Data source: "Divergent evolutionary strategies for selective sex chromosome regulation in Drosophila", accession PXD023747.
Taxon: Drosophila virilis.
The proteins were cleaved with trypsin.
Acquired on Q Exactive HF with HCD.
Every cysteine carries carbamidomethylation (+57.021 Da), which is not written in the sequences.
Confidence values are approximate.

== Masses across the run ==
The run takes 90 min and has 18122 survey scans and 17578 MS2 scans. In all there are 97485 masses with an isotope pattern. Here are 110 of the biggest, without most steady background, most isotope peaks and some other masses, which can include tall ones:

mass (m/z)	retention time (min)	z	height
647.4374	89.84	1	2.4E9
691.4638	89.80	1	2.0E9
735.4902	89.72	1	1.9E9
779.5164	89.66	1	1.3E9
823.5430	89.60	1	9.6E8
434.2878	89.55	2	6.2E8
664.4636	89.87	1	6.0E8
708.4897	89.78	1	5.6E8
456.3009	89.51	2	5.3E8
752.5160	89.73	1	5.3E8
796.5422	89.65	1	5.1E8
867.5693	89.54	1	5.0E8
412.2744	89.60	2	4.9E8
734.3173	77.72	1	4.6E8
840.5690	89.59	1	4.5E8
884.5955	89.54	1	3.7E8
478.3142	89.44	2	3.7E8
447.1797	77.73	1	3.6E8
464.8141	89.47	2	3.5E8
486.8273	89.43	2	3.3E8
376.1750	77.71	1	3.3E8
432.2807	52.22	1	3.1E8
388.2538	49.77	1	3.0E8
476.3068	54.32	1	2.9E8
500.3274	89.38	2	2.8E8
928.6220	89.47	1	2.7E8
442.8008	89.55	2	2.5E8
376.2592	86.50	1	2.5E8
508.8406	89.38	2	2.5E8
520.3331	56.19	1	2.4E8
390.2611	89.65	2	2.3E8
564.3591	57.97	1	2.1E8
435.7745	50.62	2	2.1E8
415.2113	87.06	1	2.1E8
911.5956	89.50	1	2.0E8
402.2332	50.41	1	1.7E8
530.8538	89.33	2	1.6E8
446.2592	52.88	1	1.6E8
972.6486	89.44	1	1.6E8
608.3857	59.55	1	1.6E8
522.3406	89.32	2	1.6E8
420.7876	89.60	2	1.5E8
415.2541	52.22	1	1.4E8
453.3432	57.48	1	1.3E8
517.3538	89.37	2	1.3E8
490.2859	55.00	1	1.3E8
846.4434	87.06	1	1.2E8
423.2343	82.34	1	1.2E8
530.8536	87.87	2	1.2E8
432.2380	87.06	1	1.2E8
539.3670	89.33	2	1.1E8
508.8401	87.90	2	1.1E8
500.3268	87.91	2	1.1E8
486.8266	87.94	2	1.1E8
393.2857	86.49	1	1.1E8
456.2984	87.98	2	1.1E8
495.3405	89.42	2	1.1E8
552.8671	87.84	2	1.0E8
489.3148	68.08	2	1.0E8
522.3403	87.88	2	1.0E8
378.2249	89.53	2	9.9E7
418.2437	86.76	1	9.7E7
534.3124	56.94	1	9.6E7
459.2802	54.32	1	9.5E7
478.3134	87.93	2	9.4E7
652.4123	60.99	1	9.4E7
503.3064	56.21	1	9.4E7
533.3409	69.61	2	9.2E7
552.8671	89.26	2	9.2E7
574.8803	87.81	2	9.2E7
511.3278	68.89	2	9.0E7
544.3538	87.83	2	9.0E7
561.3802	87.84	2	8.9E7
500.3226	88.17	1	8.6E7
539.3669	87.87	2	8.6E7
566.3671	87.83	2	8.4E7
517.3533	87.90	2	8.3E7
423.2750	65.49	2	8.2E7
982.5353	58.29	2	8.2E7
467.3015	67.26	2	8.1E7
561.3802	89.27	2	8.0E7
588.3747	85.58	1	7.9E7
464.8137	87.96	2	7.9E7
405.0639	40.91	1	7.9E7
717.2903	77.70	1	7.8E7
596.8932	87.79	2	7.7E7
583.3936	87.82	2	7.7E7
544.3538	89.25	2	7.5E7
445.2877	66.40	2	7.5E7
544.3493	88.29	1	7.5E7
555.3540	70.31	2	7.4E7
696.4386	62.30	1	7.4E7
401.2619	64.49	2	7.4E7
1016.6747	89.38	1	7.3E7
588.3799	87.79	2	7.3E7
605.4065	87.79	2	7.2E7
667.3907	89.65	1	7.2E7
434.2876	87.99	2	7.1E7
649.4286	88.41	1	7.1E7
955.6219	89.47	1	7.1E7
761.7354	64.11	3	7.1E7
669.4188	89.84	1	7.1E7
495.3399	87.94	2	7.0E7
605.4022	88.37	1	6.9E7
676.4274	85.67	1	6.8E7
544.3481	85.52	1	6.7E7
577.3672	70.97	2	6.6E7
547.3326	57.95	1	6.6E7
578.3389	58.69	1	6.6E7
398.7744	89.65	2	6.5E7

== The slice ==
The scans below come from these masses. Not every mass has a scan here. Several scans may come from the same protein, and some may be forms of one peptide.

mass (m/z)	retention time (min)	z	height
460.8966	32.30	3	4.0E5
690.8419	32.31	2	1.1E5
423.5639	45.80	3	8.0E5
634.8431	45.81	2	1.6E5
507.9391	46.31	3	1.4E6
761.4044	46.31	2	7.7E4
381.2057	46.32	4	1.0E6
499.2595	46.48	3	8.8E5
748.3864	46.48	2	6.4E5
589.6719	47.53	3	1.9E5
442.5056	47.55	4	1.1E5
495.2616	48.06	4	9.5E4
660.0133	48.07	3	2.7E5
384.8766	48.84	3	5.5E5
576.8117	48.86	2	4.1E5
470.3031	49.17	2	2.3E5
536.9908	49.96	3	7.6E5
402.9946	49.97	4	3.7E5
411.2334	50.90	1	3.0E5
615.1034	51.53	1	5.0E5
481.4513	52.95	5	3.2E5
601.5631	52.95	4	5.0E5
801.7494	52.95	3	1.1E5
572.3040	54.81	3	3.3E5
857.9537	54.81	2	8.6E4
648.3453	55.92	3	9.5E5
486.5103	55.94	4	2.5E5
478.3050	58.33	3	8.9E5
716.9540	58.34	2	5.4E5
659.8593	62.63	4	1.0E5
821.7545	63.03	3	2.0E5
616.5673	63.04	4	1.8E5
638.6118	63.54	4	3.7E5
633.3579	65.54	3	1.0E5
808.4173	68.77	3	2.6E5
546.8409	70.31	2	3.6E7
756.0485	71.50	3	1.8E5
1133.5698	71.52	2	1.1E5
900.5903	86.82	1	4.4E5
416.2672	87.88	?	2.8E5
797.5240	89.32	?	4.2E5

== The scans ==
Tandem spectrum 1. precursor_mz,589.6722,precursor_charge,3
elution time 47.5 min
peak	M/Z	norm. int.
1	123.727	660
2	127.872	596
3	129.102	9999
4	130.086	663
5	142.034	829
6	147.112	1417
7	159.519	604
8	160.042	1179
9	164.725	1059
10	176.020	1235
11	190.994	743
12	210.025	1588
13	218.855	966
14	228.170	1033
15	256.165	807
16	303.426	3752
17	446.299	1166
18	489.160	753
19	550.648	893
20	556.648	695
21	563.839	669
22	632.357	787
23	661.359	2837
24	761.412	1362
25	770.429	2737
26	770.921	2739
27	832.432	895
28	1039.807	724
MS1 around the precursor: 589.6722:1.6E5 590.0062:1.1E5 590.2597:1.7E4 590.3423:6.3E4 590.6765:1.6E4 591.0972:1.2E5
Labelled peaks: 129.102 is y1-H2O+, 661.359 is b12++, 770.429 is y14++, 147.112 is y1+, 761.412 is y14-H2O++, 446.299 is y4+, 228.170 is b2+, 832.432 is y8+, 632.357 is y6+, 556.648 is y15+++, 130.086 is y1-NH3+
Peptide candidates:
#1 VKVKLEHTEAADVSIK	0.90

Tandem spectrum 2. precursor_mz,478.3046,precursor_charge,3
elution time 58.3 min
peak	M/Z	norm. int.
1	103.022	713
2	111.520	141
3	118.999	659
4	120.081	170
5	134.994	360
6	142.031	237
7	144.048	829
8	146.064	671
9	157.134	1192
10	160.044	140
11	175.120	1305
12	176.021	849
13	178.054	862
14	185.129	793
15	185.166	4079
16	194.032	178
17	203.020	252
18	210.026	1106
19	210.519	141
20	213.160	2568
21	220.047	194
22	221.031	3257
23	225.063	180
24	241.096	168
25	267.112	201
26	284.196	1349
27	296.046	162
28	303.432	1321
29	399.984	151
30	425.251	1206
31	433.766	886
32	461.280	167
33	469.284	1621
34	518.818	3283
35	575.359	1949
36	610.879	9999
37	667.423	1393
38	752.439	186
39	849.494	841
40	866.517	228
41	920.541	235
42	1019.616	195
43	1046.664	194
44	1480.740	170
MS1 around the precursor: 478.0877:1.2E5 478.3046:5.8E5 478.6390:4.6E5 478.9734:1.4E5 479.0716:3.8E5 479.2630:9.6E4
Labelled peaks: 610.879 is y11++, 185.166 is a2+, 518.818 is y9++, 213.160 is b2+, 575.359 is y10++, 469.284 is y8++, 667.423 is y12++, 284.196 is b3+, 175.120 is y1+, 425.251 is y7-NH3++, 157.134 is int. LA-CO, 433.766 is y7++, 849.494 is y7-NH3+, 185.129 is int. LA, 920.541 is y8-NH3+, 866.517 is y7+, 752.439 is y6-NH3+
Peptide candidates:
#1 VLAIVAPPRELVR	0.99

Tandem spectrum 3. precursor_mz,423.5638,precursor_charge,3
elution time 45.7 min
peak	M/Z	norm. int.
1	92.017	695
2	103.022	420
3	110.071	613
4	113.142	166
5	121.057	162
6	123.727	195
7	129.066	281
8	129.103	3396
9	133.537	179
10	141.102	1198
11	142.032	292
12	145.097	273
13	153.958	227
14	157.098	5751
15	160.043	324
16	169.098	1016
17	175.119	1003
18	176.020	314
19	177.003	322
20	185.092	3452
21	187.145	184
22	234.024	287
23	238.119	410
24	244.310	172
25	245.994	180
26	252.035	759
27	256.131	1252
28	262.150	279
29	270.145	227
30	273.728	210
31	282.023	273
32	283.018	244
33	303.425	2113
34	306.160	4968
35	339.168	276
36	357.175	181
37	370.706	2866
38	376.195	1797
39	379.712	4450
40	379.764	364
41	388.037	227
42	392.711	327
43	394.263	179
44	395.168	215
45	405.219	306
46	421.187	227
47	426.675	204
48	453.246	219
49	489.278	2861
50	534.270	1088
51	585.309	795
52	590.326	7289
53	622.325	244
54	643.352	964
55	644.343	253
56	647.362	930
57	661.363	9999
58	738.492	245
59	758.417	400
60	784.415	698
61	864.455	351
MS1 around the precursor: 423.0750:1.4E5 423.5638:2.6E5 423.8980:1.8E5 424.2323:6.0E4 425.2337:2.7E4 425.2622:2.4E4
Labelled peaks: 306.160 is y2+, 534.270 is y4+, 175.119 is y1+, 647.362 is y5+, 585.309 is y9++, 784.415 is y6+, 110.071 is H immonium, 392.711 is y6++, 421.187 is y3+
Peptide candidates:
#1 VKEQHILDMR	0.98

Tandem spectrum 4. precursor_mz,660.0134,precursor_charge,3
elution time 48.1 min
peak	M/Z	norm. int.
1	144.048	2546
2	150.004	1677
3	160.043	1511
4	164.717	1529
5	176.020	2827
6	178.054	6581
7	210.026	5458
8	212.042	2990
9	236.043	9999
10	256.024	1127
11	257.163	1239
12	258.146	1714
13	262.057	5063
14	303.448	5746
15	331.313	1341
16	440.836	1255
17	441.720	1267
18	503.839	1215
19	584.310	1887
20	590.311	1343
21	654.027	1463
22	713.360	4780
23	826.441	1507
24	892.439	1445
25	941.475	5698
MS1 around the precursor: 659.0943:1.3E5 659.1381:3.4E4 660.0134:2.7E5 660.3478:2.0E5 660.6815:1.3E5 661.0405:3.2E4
Labelled peaks: 941.475 is b8+, 713.360 is b6+, 584.310 is b5+, 258.146 is y2-NH3+, 826.441 is b7+, 892.439 is y7-NH3+, 590.311 is b10-H2O++, 257.163 is y2-H2O+
Peptide candidates:
#1 ARQVEEIDKQTEYLQK	0.90

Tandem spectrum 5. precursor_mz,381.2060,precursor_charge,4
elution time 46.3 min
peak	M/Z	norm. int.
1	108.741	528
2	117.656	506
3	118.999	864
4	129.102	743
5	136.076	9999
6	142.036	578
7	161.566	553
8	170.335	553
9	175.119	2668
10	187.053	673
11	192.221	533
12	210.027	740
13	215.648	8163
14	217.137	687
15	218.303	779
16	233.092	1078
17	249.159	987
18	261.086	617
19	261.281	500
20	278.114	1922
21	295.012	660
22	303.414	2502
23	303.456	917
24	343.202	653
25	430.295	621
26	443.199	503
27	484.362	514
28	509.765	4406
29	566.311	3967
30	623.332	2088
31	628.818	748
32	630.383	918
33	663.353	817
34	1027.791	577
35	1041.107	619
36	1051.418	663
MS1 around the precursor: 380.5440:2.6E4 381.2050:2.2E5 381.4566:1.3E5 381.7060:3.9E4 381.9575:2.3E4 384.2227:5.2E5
Labelled peaks: 136.076 is Y immonium, 215.648 is y3++, 509.765 is y8++, 566.311 is y9++, 175.119 is y1+, 623.332 is y10++, 278.114 is int. YN, 249.159 is a2+
Peptide candidates:
#1 LYNLTKEDDVRR	0.90

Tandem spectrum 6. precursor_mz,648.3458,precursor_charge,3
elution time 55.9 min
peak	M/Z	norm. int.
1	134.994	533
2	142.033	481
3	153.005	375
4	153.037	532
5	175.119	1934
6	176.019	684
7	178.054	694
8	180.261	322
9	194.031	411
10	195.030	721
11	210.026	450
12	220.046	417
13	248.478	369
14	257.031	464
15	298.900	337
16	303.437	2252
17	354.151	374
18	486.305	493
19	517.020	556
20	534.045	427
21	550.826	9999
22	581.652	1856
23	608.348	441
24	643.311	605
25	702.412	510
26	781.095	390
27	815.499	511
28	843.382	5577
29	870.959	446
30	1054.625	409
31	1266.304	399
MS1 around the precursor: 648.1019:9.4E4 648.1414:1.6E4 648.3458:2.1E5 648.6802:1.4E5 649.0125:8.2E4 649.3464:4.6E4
Labelled peaks: 550.826 is y9++, 843.382 is b7+, 175.119 is y1+, 581.652 is y14+++, 815.499 is y7+, 702.412 is y6+, 486.305 is y8++, 608.348 is y10++
Peptide candidates:
#1 AEERLEDERLATIIER	0.90

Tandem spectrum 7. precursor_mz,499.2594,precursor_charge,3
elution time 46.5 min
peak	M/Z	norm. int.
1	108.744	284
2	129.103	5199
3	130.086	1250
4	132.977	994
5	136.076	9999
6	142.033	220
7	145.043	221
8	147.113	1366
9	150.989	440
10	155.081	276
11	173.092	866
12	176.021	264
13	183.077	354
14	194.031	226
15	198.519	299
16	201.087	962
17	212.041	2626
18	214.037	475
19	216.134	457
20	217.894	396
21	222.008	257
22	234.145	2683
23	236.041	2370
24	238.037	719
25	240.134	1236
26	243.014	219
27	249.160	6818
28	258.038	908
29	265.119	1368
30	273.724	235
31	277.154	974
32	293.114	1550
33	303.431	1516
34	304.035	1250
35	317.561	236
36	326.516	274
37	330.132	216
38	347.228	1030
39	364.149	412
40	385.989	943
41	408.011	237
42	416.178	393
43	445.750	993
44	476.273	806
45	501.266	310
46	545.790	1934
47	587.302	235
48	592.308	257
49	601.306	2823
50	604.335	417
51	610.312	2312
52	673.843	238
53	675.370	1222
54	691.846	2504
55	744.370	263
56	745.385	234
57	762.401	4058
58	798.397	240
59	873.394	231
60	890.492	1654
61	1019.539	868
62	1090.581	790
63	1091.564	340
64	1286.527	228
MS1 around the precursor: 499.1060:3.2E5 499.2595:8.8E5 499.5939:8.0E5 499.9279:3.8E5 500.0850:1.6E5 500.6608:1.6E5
Labelled peaks: 136.076 is Y immonium, 249.160 is a2+, 129.103 is y1-H2O+, 762.401 is y7+, 601.306 is y11-H2O++, 234.145 is y2+, 691.846 is y12++, 610.312 is y11++, 545.790 is y10++, 890.492 is y8+, 293.114 is int. YE, 265.119 is int. YE-CO, 147.113 is y1+, 130.086 is y1-NH3+, 675.370 is y6+, 347.228 is y3+, 445.750 is y8++, 277.154 is b2+, 201.087 is int. EA, 1019.539 is y9+, 173.092 is int. EA-CO, 476.273 is y4+, 1090.581 is y10+, 216.134 is y2-H2O+, 604.335 is y5+, 364.149 is int. YEA, 416.178 is int. SAQE, 183.077 is int. EA-H2O, 501.266 is y9-H2O++, 587.302 is y5-NH3+, 745.385 is y7-NH3+, 330.132 is int. EAE
Peptide candidates:
#1 LYEAEKSAQELSK	0.99

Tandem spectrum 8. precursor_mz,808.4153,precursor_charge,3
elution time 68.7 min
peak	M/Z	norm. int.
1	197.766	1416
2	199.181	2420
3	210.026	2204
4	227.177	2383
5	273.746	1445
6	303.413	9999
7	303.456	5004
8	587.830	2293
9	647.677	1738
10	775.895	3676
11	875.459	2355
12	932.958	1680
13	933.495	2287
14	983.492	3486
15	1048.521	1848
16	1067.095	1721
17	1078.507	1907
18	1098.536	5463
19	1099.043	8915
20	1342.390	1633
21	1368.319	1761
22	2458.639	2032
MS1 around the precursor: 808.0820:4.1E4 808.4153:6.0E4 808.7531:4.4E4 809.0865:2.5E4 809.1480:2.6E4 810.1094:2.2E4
Labelled peaks: 1099.043 is y19++ isotope, 1098.536 is y19++, 983.492 is y17++, 199.181 is a2+, 227.177 is b2+, 875.459 is y15++, 587.830 is y10++, 932.958 is y16++
Peptide candidates:
#1 ILTETDSLEMDLTGVMTLQRR picked at isotope +1	0.90

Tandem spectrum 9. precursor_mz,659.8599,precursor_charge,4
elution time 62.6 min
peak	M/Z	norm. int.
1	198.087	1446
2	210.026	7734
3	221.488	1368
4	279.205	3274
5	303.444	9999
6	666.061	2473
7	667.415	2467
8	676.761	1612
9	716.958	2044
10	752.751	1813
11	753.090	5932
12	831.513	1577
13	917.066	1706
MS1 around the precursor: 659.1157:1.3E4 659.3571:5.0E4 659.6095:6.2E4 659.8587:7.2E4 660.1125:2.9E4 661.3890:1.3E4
Labelled peaks: 753.090 is y20+++ isotope, 666.061 is y18+++, 667.415 is y12++, 716.958 is y13++, 752.751 is y20+++, 917.066 is y17++, 831.513 is y15++, 198.087 is b3-H2O+
Peptide candidates:
#1 GSAYMEYGNTKVLAIVAPPRELVR picked at isotope +2	0.90

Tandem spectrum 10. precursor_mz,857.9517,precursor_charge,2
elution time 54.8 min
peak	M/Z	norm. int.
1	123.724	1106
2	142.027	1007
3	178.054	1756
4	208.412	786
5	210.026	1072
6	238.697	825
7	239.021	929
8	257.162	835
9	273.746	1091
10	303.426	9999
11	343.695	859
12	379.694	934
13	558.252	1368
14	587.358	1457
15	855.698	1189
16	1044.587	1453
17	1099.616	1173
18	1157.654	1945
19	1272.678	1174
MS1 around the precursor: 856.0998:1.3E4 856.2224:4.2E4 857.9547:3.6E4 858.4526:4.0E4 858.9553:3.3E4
Labelled peaks: 1157.654 is y11+, 587.358 is y5+, 558.252 is b5+, 1272.678 is y12+
Peptide candidates:
#1 KGEQDIAGLTDTTIPR	0.90

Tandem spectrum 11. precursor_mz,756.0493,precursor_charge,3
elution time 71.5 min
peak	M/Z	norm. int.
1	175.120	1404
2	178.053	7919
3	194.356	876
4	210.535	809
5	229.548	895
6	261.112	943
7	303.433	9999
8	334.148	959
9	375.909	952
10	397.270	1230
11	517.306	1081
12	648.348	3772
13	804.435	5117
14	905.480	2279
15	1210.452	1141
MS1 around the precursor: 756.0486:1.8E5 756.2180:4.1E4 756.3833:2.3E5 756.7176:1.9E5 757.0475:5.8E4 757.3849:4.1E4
Labelled peaks: 804.435 is y7+, 648.348 is y5+, 905.480 is y8+, 175.120 is y1+, 517.306 is y4+
Peptide candidates:
#1 ILTETDSLEMDLTGVMTLQR	0.90

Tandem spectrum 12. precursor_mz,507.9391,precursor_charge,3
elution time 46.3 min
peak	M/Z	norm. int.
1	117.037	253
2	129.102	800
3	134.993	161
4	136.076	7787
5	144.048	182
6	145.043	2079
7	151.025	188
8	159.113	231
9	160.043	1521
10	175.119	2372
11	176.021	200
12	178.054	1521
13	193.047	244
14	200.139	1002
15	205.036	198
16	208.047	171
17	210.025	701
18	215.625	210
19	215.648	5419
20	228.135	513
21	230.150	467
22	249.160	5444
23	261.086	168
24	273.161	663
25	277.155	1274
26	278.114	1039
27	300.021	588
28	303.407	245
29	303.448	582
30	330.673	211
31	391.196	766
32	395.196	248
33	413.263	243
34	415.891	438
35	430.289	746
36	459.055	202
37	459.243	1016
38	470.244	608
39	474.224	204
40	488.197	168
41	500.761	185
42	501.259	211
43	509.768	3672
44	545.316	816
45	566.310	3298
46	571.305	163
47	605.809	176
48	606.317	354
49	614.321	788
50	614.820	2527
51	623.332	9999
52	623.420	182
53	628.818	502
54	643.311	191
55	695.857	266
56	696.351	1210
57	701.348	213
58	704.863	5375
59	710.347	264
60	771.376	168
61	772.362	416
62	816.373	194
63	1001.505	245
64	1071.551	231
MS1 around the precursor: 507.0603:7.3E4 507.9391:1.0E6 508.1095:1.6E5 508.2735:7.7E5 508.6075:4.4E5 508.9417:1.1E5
Same neutral mass as scan 5, in a different charge state and at about the same time. Recurring here: scan 5's y1+, y3++, y8++, y9++ and y10++.
Labelled peaks: 623.332 is y10++, 136.076 is Y immonium, 249.160 is a2+, 215.648 is y3++, 704.863 is y11++, 509.768 is y8++, 566.310 is y9++, 614.820 is y10-NH3++, 175.119 is y1+, 277.155 is b2+, 696.351 is y11-NH3++, 278.114 is int. YN, 459.243 is y7++, 200.139 is int. NL-CO, 545.316 is y4+, 614.321 is y10-H2O++, 391.196 is b3+, 430.289 is y3+, 273.161 is y4++, 470.244 is y11+++, 228.135 is int. NL, 230.150 is int. TK, 415.891 is y10+++, 772.362 is y6-NH3+, 695.857 is y11-H2O++, 395.196 is y6++, 1001.505 is y8-NH3+, 413.263 is y3-NH3+, 330.673 is y5++, 501.259 is y8-NH3++, 643.311 is y5-NH3+, 500.761 is y8-H2O++, 488.197 is int. KEDD, 771.376 is y6-H2O+
Peptide candidates:
#1 LYNLTKEDDVRR	0.99

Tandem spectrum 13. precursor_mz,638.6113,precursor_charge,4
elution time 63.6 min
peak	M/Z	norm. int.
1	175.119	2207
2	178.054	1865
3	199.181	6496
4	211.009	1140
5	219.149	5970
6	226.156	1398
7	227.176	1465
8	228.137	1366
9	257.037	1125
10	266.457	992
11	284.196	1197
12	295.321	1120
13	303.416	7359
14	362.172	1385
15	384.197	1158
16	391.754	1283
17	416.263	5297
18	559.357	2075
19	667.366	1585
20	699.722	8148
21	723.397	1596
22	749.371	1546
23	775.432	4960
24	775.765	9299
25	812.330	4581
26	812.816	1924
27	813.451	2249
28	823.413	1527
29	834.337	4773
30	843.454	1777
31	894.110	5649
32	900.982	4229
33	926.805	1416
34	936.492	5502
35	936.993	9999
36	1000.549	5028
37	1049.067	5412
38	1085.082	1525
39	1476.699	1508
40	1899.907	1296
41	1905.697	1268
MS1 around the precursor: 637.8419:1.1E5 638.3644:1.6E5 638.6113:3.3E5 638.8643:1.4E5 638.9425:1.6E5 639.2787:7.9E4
Labelled peaks: 936.993 is y18++ isotope, 775.765 is y23+++ isotope, 699.722 is y20+++, 199.181 is a2+, 936.492 is y18++, 1049.067 is y20++, 416.263 is y4+, 1000.549 is y19++, 775.432 is y23+++, 900.982 is y17++, 175.119 is y1+, 843.454 is y16++, 723.397 is y21+++, 667.366 is y19+++, 227.176 is b2+, 226.156 is int. PK, 228.137 is int. GVA, 284.196 is b3+
Peptide candidates:
#1 ILGVAPKADLEETGRVLSIGDGIAR picked at isotope +1	0.90

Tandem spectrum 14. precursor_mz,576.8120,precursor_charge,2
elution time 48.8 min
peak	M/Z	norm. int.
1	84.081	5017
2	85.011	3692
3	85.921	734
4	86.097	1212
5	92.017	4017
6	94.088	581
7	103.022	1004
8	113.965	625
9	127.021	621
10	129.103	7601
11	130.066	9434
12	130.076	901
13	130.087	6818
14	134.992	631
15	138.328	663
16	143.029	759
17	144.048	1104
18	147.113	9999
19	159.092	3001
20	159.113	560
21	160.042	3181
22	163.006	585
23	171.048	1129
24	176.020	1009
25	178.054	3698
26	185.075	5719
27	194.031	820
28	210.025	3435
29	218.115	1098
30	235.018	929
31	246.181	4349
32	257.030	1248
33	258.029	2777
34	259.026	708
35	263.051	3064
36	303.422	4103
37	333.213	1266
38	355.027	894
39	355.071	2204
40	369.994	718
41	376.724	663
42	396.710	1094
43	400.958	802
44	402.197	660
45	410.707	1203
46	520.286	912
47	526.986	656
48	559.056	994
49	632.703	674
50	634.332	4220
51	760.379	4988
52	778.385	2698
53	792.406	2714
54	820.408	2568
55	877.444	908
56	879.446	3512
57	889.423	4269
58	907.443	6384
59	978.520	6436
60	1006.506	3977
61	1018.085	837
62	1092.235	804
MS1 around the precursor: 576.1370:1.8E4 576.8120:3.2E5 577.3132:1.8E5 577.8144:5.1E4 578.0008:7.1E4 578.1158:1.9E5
Labelled peaks: 147.113 is y1+, 129.103 is y1-H2O+, 130.087 is y1-NH3+, 978.520 is a8+, 907.443 is b7+, 84.081 is K-NH3 immonium, 246.181 is y2+, 889.423 is b7-H2O+, 634.332 is b5+, 1006.506 is b8+, 879.446 is a7+, 159.092 is W immonium, 778.385 is y6-H2O+, 820.408 is b6+, 333.213 is y3+, 86.097 is L/I immonium, 410.707 is b6++, 520.286 is b4+, 402.197 is b6-NH3++
Peptide candidates:
#1 LRSYNWSVK	0.98

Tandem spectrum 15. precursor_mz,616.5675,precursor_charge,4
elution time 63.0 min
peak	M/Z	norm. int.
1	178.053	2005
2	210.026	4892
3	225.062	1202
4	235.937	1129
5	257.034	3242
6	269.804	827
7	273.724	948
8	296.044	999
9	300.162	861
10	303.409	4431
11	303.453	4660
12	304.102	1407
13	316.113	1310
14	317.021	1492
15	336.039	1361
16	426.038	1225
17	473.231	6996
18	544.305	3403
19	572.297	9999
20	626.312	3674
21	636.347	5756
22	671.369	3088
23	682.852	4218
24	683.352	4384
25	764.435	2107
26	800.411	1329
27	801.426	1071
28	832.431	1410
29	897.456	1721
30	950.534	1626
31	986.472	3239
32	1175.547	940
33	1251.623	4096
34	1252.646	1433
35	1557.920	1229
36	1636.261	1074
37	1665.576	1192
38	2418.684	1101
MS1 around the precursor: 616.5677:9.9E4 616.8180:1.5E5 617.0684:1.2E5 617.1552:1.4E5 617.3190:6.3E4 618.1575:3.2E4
Labelled peaks: 572.297 is b5+, 473.231 is b4+, 636.347 is y5+, 683.352 is y11++ isotope, 682.852 is y11++, 1251.623 is y10+, 626.312 is y10++, 544.305 is a5+, 986.472 is b9+, 671.369 is b6+, 764.435 is y6+, 950.534 is y7+, 1252.646 is b12-NH3+, 832.431 is y14++, 800.411 is b7+, 316.113 is int. EAD
Peptide candidates:
#1 RMGQVVEADILGDEWKGYQLR	0.99

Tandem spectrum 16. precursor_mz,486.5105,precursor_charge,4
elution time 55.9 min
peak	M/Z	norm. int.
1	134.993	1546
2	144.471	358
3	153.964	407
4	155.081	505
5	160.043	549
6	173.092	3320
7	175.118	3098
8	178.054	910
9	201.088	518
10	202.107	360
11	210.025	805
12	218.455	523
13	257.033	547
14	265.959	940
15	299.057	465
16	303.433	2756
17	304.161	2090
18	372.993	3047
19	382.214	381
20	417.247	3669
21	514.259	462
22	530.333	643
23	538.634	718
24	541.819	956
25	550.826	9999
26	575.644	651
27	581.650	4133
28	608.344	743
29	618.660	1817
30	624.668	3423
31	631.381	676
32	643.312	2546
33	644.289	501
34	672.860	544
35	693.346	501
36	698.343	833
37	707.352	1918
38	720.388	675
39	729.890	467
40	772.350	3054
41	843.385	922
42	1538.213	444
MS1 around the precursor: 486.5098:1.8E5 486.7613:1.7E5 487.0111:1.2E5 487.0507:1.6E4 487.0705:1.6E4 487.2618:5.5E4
Same neutral mass as scan 6, at another charge and at about the same time. The peaks in common include that scan's b7+, y1+, y9++, y10++ and y14+++.
Labelled peaks: 550.826 is y9++, 581.650 is y14+++, 417.247 is y3+, 624.668 is y15+++, 173.092 is a2+, 175.118 is y1+, 304.161 is y2+, 707.352 is b12++, 541.819 is y9-H2O++, 843.385 is b7+, 698.343 is b12-H2O++, 608.344 is y10++, 538.634 is y13+++, 631.381 is y5+, 720.388 is y12-H2O++, 530.333 is y4+, 672.860 is y11++, 201.088 is b2+, 514.259 is int. RLED
Peptide candidates:
#1 AEERLEDERLATIIER	0.99

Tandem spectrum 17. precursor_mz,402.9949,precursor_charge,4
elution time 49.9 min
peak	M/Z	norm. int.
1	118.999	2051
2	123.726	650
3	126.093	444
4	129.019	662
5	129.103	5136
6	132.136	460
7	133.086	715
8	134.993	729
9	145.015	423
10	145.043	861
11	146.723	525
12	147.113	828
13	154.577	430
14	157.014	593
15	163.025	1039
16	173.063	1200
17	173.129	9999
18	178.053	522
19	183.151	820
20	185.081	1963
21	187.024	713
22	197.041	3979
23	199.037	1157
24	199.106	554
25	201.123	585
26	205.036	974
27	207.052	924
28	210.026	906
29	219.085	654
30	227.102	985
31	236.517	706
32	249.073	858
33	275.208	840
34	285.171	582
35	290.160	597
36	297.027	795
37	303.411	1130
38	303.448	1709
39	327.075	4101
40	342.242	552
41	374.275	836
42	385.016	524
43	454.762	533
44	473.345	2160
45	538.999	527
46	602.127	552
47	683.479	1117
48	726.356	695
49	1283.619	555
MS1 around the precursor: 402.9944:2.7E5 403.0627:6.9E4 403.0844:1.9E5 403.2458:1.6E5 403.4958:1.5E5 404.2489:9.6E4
Labelled peaks: 173.129 is a2+, 129.103 is y1-H2O+, 473.345 is y4+, 683.479 is y6+, 275.208 is y2+, 374.275 is y3+, 147.113 is y1+, 201.123 is b2+, 342.242 is y6++
Peptide candidates:
#1 TVPEEKIEPIVVKK	0.90

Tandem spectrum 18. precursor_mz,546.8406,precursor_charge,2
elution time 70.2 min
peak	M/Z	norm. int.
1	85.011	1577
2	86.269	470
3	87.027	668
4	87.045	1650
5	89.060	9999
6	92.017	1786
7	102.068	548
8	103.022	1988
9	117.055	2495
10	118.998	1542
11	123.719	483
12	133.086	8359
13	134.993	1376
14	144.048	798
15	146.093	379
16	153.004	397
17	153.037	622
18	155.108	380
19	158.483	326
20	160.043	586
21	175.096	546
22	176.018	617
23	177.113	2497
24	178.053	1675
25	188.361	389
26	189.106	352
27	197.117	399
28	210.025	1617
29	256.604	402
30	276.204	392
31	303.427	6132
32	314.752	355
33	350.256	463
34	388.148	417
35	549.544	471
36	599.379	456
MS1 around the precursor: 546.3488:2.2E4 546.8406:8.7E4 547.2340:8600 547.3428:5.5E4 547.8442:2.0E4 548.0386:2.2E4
Labelled peaks: no assignments
Peptide candidates: no confident match

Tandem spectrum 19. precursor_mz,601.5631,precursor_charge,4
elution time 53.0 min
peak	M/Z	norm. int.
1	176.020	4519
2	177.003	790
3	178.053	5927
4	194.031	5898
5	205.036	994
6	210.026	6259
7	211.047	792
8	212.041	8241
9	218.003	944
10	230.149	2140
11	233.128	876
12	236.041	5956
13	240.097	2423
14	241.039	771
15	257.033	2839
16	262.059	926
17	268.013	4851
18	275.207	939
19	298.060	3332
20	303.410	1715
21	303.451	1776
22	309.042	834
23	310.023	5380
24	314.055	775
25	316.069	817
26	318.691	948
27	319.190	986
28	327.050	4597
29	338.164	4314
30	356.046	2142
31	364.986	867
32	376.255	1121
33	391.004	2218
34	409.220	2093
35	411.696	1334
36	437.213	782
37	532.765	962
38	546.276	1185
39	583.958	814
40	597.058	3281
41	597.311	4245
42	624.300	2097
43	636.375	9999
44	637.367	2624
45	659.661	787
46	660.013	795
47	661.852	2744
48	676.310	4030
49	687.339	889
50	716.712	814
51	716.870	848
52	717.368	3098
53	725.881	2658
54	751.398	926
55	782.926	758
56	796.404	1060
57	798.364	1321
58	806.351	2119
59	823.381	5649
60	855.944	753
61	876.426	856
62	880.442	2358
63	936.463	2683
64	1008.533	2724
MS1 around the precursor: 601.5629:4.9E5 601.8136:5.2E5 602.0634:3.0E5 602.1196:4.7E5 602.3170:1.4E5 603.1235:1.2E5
Labelled peaks: 636.375 is y5+, 823.381 is b7-NH3+, 338.164 is b6-H2O++, 597.311 is precursor-NH3++++, 676.310 is b6-NH3+, 597.058 is precursor-H2O++++, 717.368 is y12-NH3++, 661.852 is y11++, 1008.533 is y8+, 936.463 is b8-NH3+, 725.881 is y12++, 240.097 is b2-NH3+, 880.442 is y7+, 409.220 is b4-H2O+, 411.696 is b7-H2O++, 546.276 is b5-H2O+, 376.255 is y3+, 532.765 is b9-NH3++, 318.691 is y5++, 275.207 is y2+, 751.398 is y6+, 716.870 is y12-H2O++, 437.213 is int. GLHE
Peptide candidates:
#1 QQGLHEFIQSNIKEDPYTKK	0.90

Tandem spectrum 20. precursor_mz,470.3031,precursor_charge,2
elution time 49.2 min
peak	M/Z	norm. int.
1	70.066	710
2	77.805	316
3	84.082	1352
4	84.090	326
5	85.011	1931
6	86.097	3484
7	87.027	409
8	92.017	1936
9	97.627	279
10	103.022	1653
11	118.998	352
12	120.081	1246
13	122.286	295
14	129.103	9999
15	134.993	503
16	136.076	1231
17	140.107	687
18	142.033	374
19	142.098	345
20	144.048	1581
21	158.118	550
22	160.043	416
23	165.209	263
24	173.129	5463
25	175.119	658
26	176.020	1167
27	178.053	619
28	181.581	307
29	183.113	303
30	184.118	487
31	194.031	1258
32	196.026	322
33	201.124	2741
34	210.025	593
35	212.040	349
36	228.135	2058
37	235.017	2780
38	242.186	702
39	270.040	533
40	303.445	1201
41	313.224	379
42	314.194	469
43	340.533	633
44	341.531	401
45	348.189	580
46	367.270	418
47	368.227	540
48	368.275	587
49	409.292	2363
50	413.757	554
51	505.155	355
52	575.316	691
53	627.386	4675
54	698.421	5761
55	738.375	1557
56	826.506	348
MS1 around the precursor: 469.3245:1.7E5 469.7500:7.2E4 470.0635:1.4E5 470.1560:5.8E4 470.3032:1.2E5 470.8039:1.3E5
Labelled peaks: 698.421 is y6+, 627.386 is y5+, 86.097 is L/I immonium, 84.082 is K-NH3 immonium, 70.066 is P immonium, 242.186 is b2+, 175.119 is y1+, 413.757 is y7++, 314.194 is y5++, 313.224 is b3+, 826.506 is y7+
Peptide candidates:
#1 IKAPLLER	0.80

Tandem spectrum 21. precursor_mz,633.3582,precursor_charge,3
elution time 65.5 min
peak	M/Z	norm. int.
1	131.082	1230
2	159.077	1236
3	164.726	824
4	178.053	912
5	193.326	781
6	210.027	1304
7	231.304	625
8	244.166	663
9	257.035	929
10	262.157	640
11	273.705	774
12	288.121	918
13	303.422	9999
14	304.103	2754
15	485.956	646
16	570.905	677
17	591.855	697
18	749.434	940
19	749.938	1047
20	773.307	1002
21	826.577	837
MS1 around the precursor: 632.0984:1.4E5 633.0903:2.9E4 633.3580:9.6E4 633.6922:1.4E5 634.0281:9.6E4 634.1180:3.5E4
Labelled peaks: 159.077 is b2+, 131.082 is a2+, 749.938 is y14++ isotope, 749.434 is y14++, 288.121 is b3+, 244.166 is y2+
Peptide candidates:
#1 SAEISSVLEERILGVAPK	0.60

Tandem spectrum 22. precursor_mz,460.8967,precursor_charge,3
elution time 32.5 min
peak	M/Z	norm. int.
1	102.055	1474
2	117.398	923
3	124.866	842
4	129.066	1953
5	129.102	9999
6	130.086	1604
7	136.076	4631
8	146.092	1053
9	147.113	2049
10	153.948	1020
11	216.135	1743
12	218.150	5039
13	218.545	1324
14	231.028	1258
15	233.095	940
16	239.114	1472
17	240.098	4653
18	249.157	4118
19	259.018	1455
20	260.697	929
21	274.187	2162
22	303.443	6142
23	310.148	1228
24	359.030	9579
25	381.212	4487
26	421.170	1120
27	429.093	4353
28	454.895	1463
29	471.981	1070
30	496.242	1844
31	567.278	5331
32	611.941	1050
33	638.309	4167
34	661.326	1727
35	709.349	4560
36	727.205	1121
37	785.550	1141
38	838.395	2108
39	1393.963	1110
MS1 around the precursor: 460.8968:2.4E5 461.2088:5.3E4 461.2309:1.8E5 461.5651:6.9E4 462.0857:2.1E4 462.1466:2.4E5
Labelled peaks: 129.102 is y1-H2O+, 567.278 is y5+, 218.150 is y2+, 240.098 is b2-NH3+, 136.076 is Y immonium, 709.349 is y7+, 381.212 is y3+, 638.309 is y6+, 838.395 is y8+, 147.113 is y1+, 496.242 is y4+, 216.135 is int. SK, 130.086 is y1-NH3+, 102.055 is E immonium, 239.114 is b2-H2O+, 454.895 is precursor-H2O+++, 310.148 is b3-H2O+, 421.170 is int. AADY
Peptide candidates:
#1 QQASKEAAADYAK	0.99

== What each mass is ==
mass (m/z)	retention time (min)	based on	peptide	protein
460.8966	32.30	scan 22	QQASKEAAADYAK	40S ribosomal protein S6 (B4MAT3)
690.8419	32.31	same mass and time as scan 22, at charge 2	QQASKEAAADYAK	40S ribosomal protein S6 (B4MAT3)
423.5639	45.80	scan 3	VKEQHILDMR	Exoribonuclease phosphorolytic domain-containing protein (B4LBL6)
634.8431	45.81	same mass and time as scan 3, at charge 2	VKEQHILDMR	Exoribonuclease phosphorolytic domain-containing protein (B4LBL6)
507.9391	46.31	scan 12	LYNLTKEDDVRR	40S ribosomal protein S6 (B4MAT3)
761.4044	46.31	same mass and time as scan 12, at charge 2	LYNLTKEDDVRR	40S ribosomal protein S6 (B4MAT3)
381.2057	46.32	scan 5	LYNLTKEDDVRR	40S ribosomal protein S6 (B4MAT3)
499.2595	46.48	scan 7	LYEAEKSAQELSK	Spectrin beta chain (A0A0Q9WDA0)
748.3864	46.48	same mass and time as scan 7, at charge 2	LYEAEKSAQELSK	Spectrin beta chain (A0A0Q9WDA0)
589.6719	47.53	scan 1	VKVKLEHTEAADVSIK	H/ACA snoRNP protein NHP2 (B4LFM7)
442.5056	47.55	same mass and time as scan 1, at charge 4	VKVKLEHTEAADVSIK	H/ACA snoRNP protein NHP2 (B4LFM7)
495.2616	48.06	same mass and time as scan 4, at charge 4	ARQVEEIDKQTEYLQK	Spectrin beta chain (A0A0Q9WDA0)
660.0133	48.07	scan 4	ARQVEEIDKQTEYLQK	Spectrin beta chain (A0A0Q9WDA0)
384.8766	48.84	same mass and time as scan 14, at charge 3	LRSYNWSVK	Ribosomal protein L37 (B4MAA7)
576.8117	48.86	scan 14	LRSYNWSVK	Ribosomal protein L37 (B4MAA7)
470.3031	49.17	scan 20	IKAPLLER (uncertain)	Spectrin beta chain (A0A0Q9WDA0), if the peptide is right
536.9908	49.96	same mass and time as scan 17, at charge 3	TVPEEKIEPIVVKK	Spectrin beta chain (A0A0Q9WDA0)
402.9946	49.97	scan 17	TVPEEKIEPIVVKK	Spectrin beta chain (A0A0Q9WDA0)
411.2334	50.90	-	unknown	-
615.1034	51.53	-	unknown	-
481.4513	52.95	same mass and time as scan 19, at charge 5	QQGLHEFIQSNIKEDPYTKK	Exoribonuclease phosphorolytic domain-containing protein (B4LBL6)
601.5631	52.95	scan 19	QQGLHEFIQSNIKEDPYTKK	Exoribonuclease phosphorolytic domain-containing protein (B4LBL6)
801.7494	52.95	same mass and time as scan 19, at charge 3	QQGLHEFIQSNIKEDPYTKK	Exoribonuclease phosphorolytic domain-containing protein (B4LBL6)
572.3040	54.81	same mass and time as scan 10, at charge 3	KGEQDIAGLTDTTIPR	40S ribosomal protein S6 (B4MAT3)
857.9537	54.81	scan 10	KGEQDIAGLTDTTIPR	40S ribosomal protein S6 (B4MAT3)
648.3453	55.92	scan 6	AEERLEDERLATIIER	Exoribonuclease phosphorolytic domain-containing protein (B4LBL6)
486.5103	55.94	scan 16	AEERLEDERLATIIER	Exoribonuclease phosphorolytic domain-containing protein (B4LBL6)
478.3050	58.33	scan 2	VLAIVAPPRELVR	Exoribonuclease phosphorolytic domain-containing protein (B4LBL6)
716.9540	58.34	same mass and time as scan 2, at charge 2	VLAIVAPPRELVR	Exoribonuclease phosphorolytic domain-containing protein (B4LBL6)
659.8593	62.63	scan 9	GSAYMEYGNTKVLAIVAPPRELVR picked at isotope +2	Exoribonuclease phosphorolytic domain-containing protein (B4LBL6)
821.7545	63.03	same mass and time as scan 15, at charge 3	RMGQVVEADILGDEWKGYQLR	40S ribosomal protein S6 (B4MAT3)
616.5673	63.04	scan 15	RMGQVVEADILGDEWKGYQLR	40S ribosomal protein S6 (B4MAT3)
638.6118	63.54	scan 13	ILGVAPKADLEETGRVLSIGDGIAR picked at isotope +1	ATP synthase subunit alpha (B4LIV0)
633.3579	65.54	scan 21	SAEISSVLEERILGVAPK (uncertain)	ATP synthase subunit alpha (B4LIV0), if the peptide is right
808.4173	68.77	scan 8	ILTETDSLEMDLTGVMTLQRR picked at isotope +1	Spectrin beta chain (A0A0Q9WDA0)
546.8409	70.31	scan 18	likely an ethoxylated polymer, one of a series with steps of C2H4O	-
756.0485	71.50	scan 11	ILTETDSLEMDLTGVMTLQR	Spectrin beta chain (A0A0Q9WDA0)
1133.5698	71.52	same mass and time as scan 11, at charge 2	ILTETDSLEMDLTGVMTLQR	Spectrin beta chain (A0A0Q9WDA0)
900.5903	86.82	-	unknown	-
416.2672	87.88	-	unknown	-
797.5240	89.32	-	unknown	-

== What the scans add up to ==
- Scans 2, 3, 6, 9, 16 and 19: 5 peptides of Exoribonuclease phosphorolytic domain-containing protein (Dvir\GJ13996, B4LBL6). These scans cover residues 60-83, 280-289, 292-307 and 310-329 of its 329 residues.
- Scans 4, 7, 8, 11 and 17: 5 peptides of Spectrin beta chain (Dvir\GJ15641, A0A0Q9WDA0). These scans cover residues 974-994, 1330-1342 and 1433-1462 of its 2308 residues. Scan 20 may belong here too.
- Scans 5, 10, 12, 15 and 22: 4 peptides of 40S ribosomal protein S6 (Dvir\GJ15976, B4MAT3). These scans cover residues 31-51, 116-131, 144-155 and 200-212 of its 248 residues.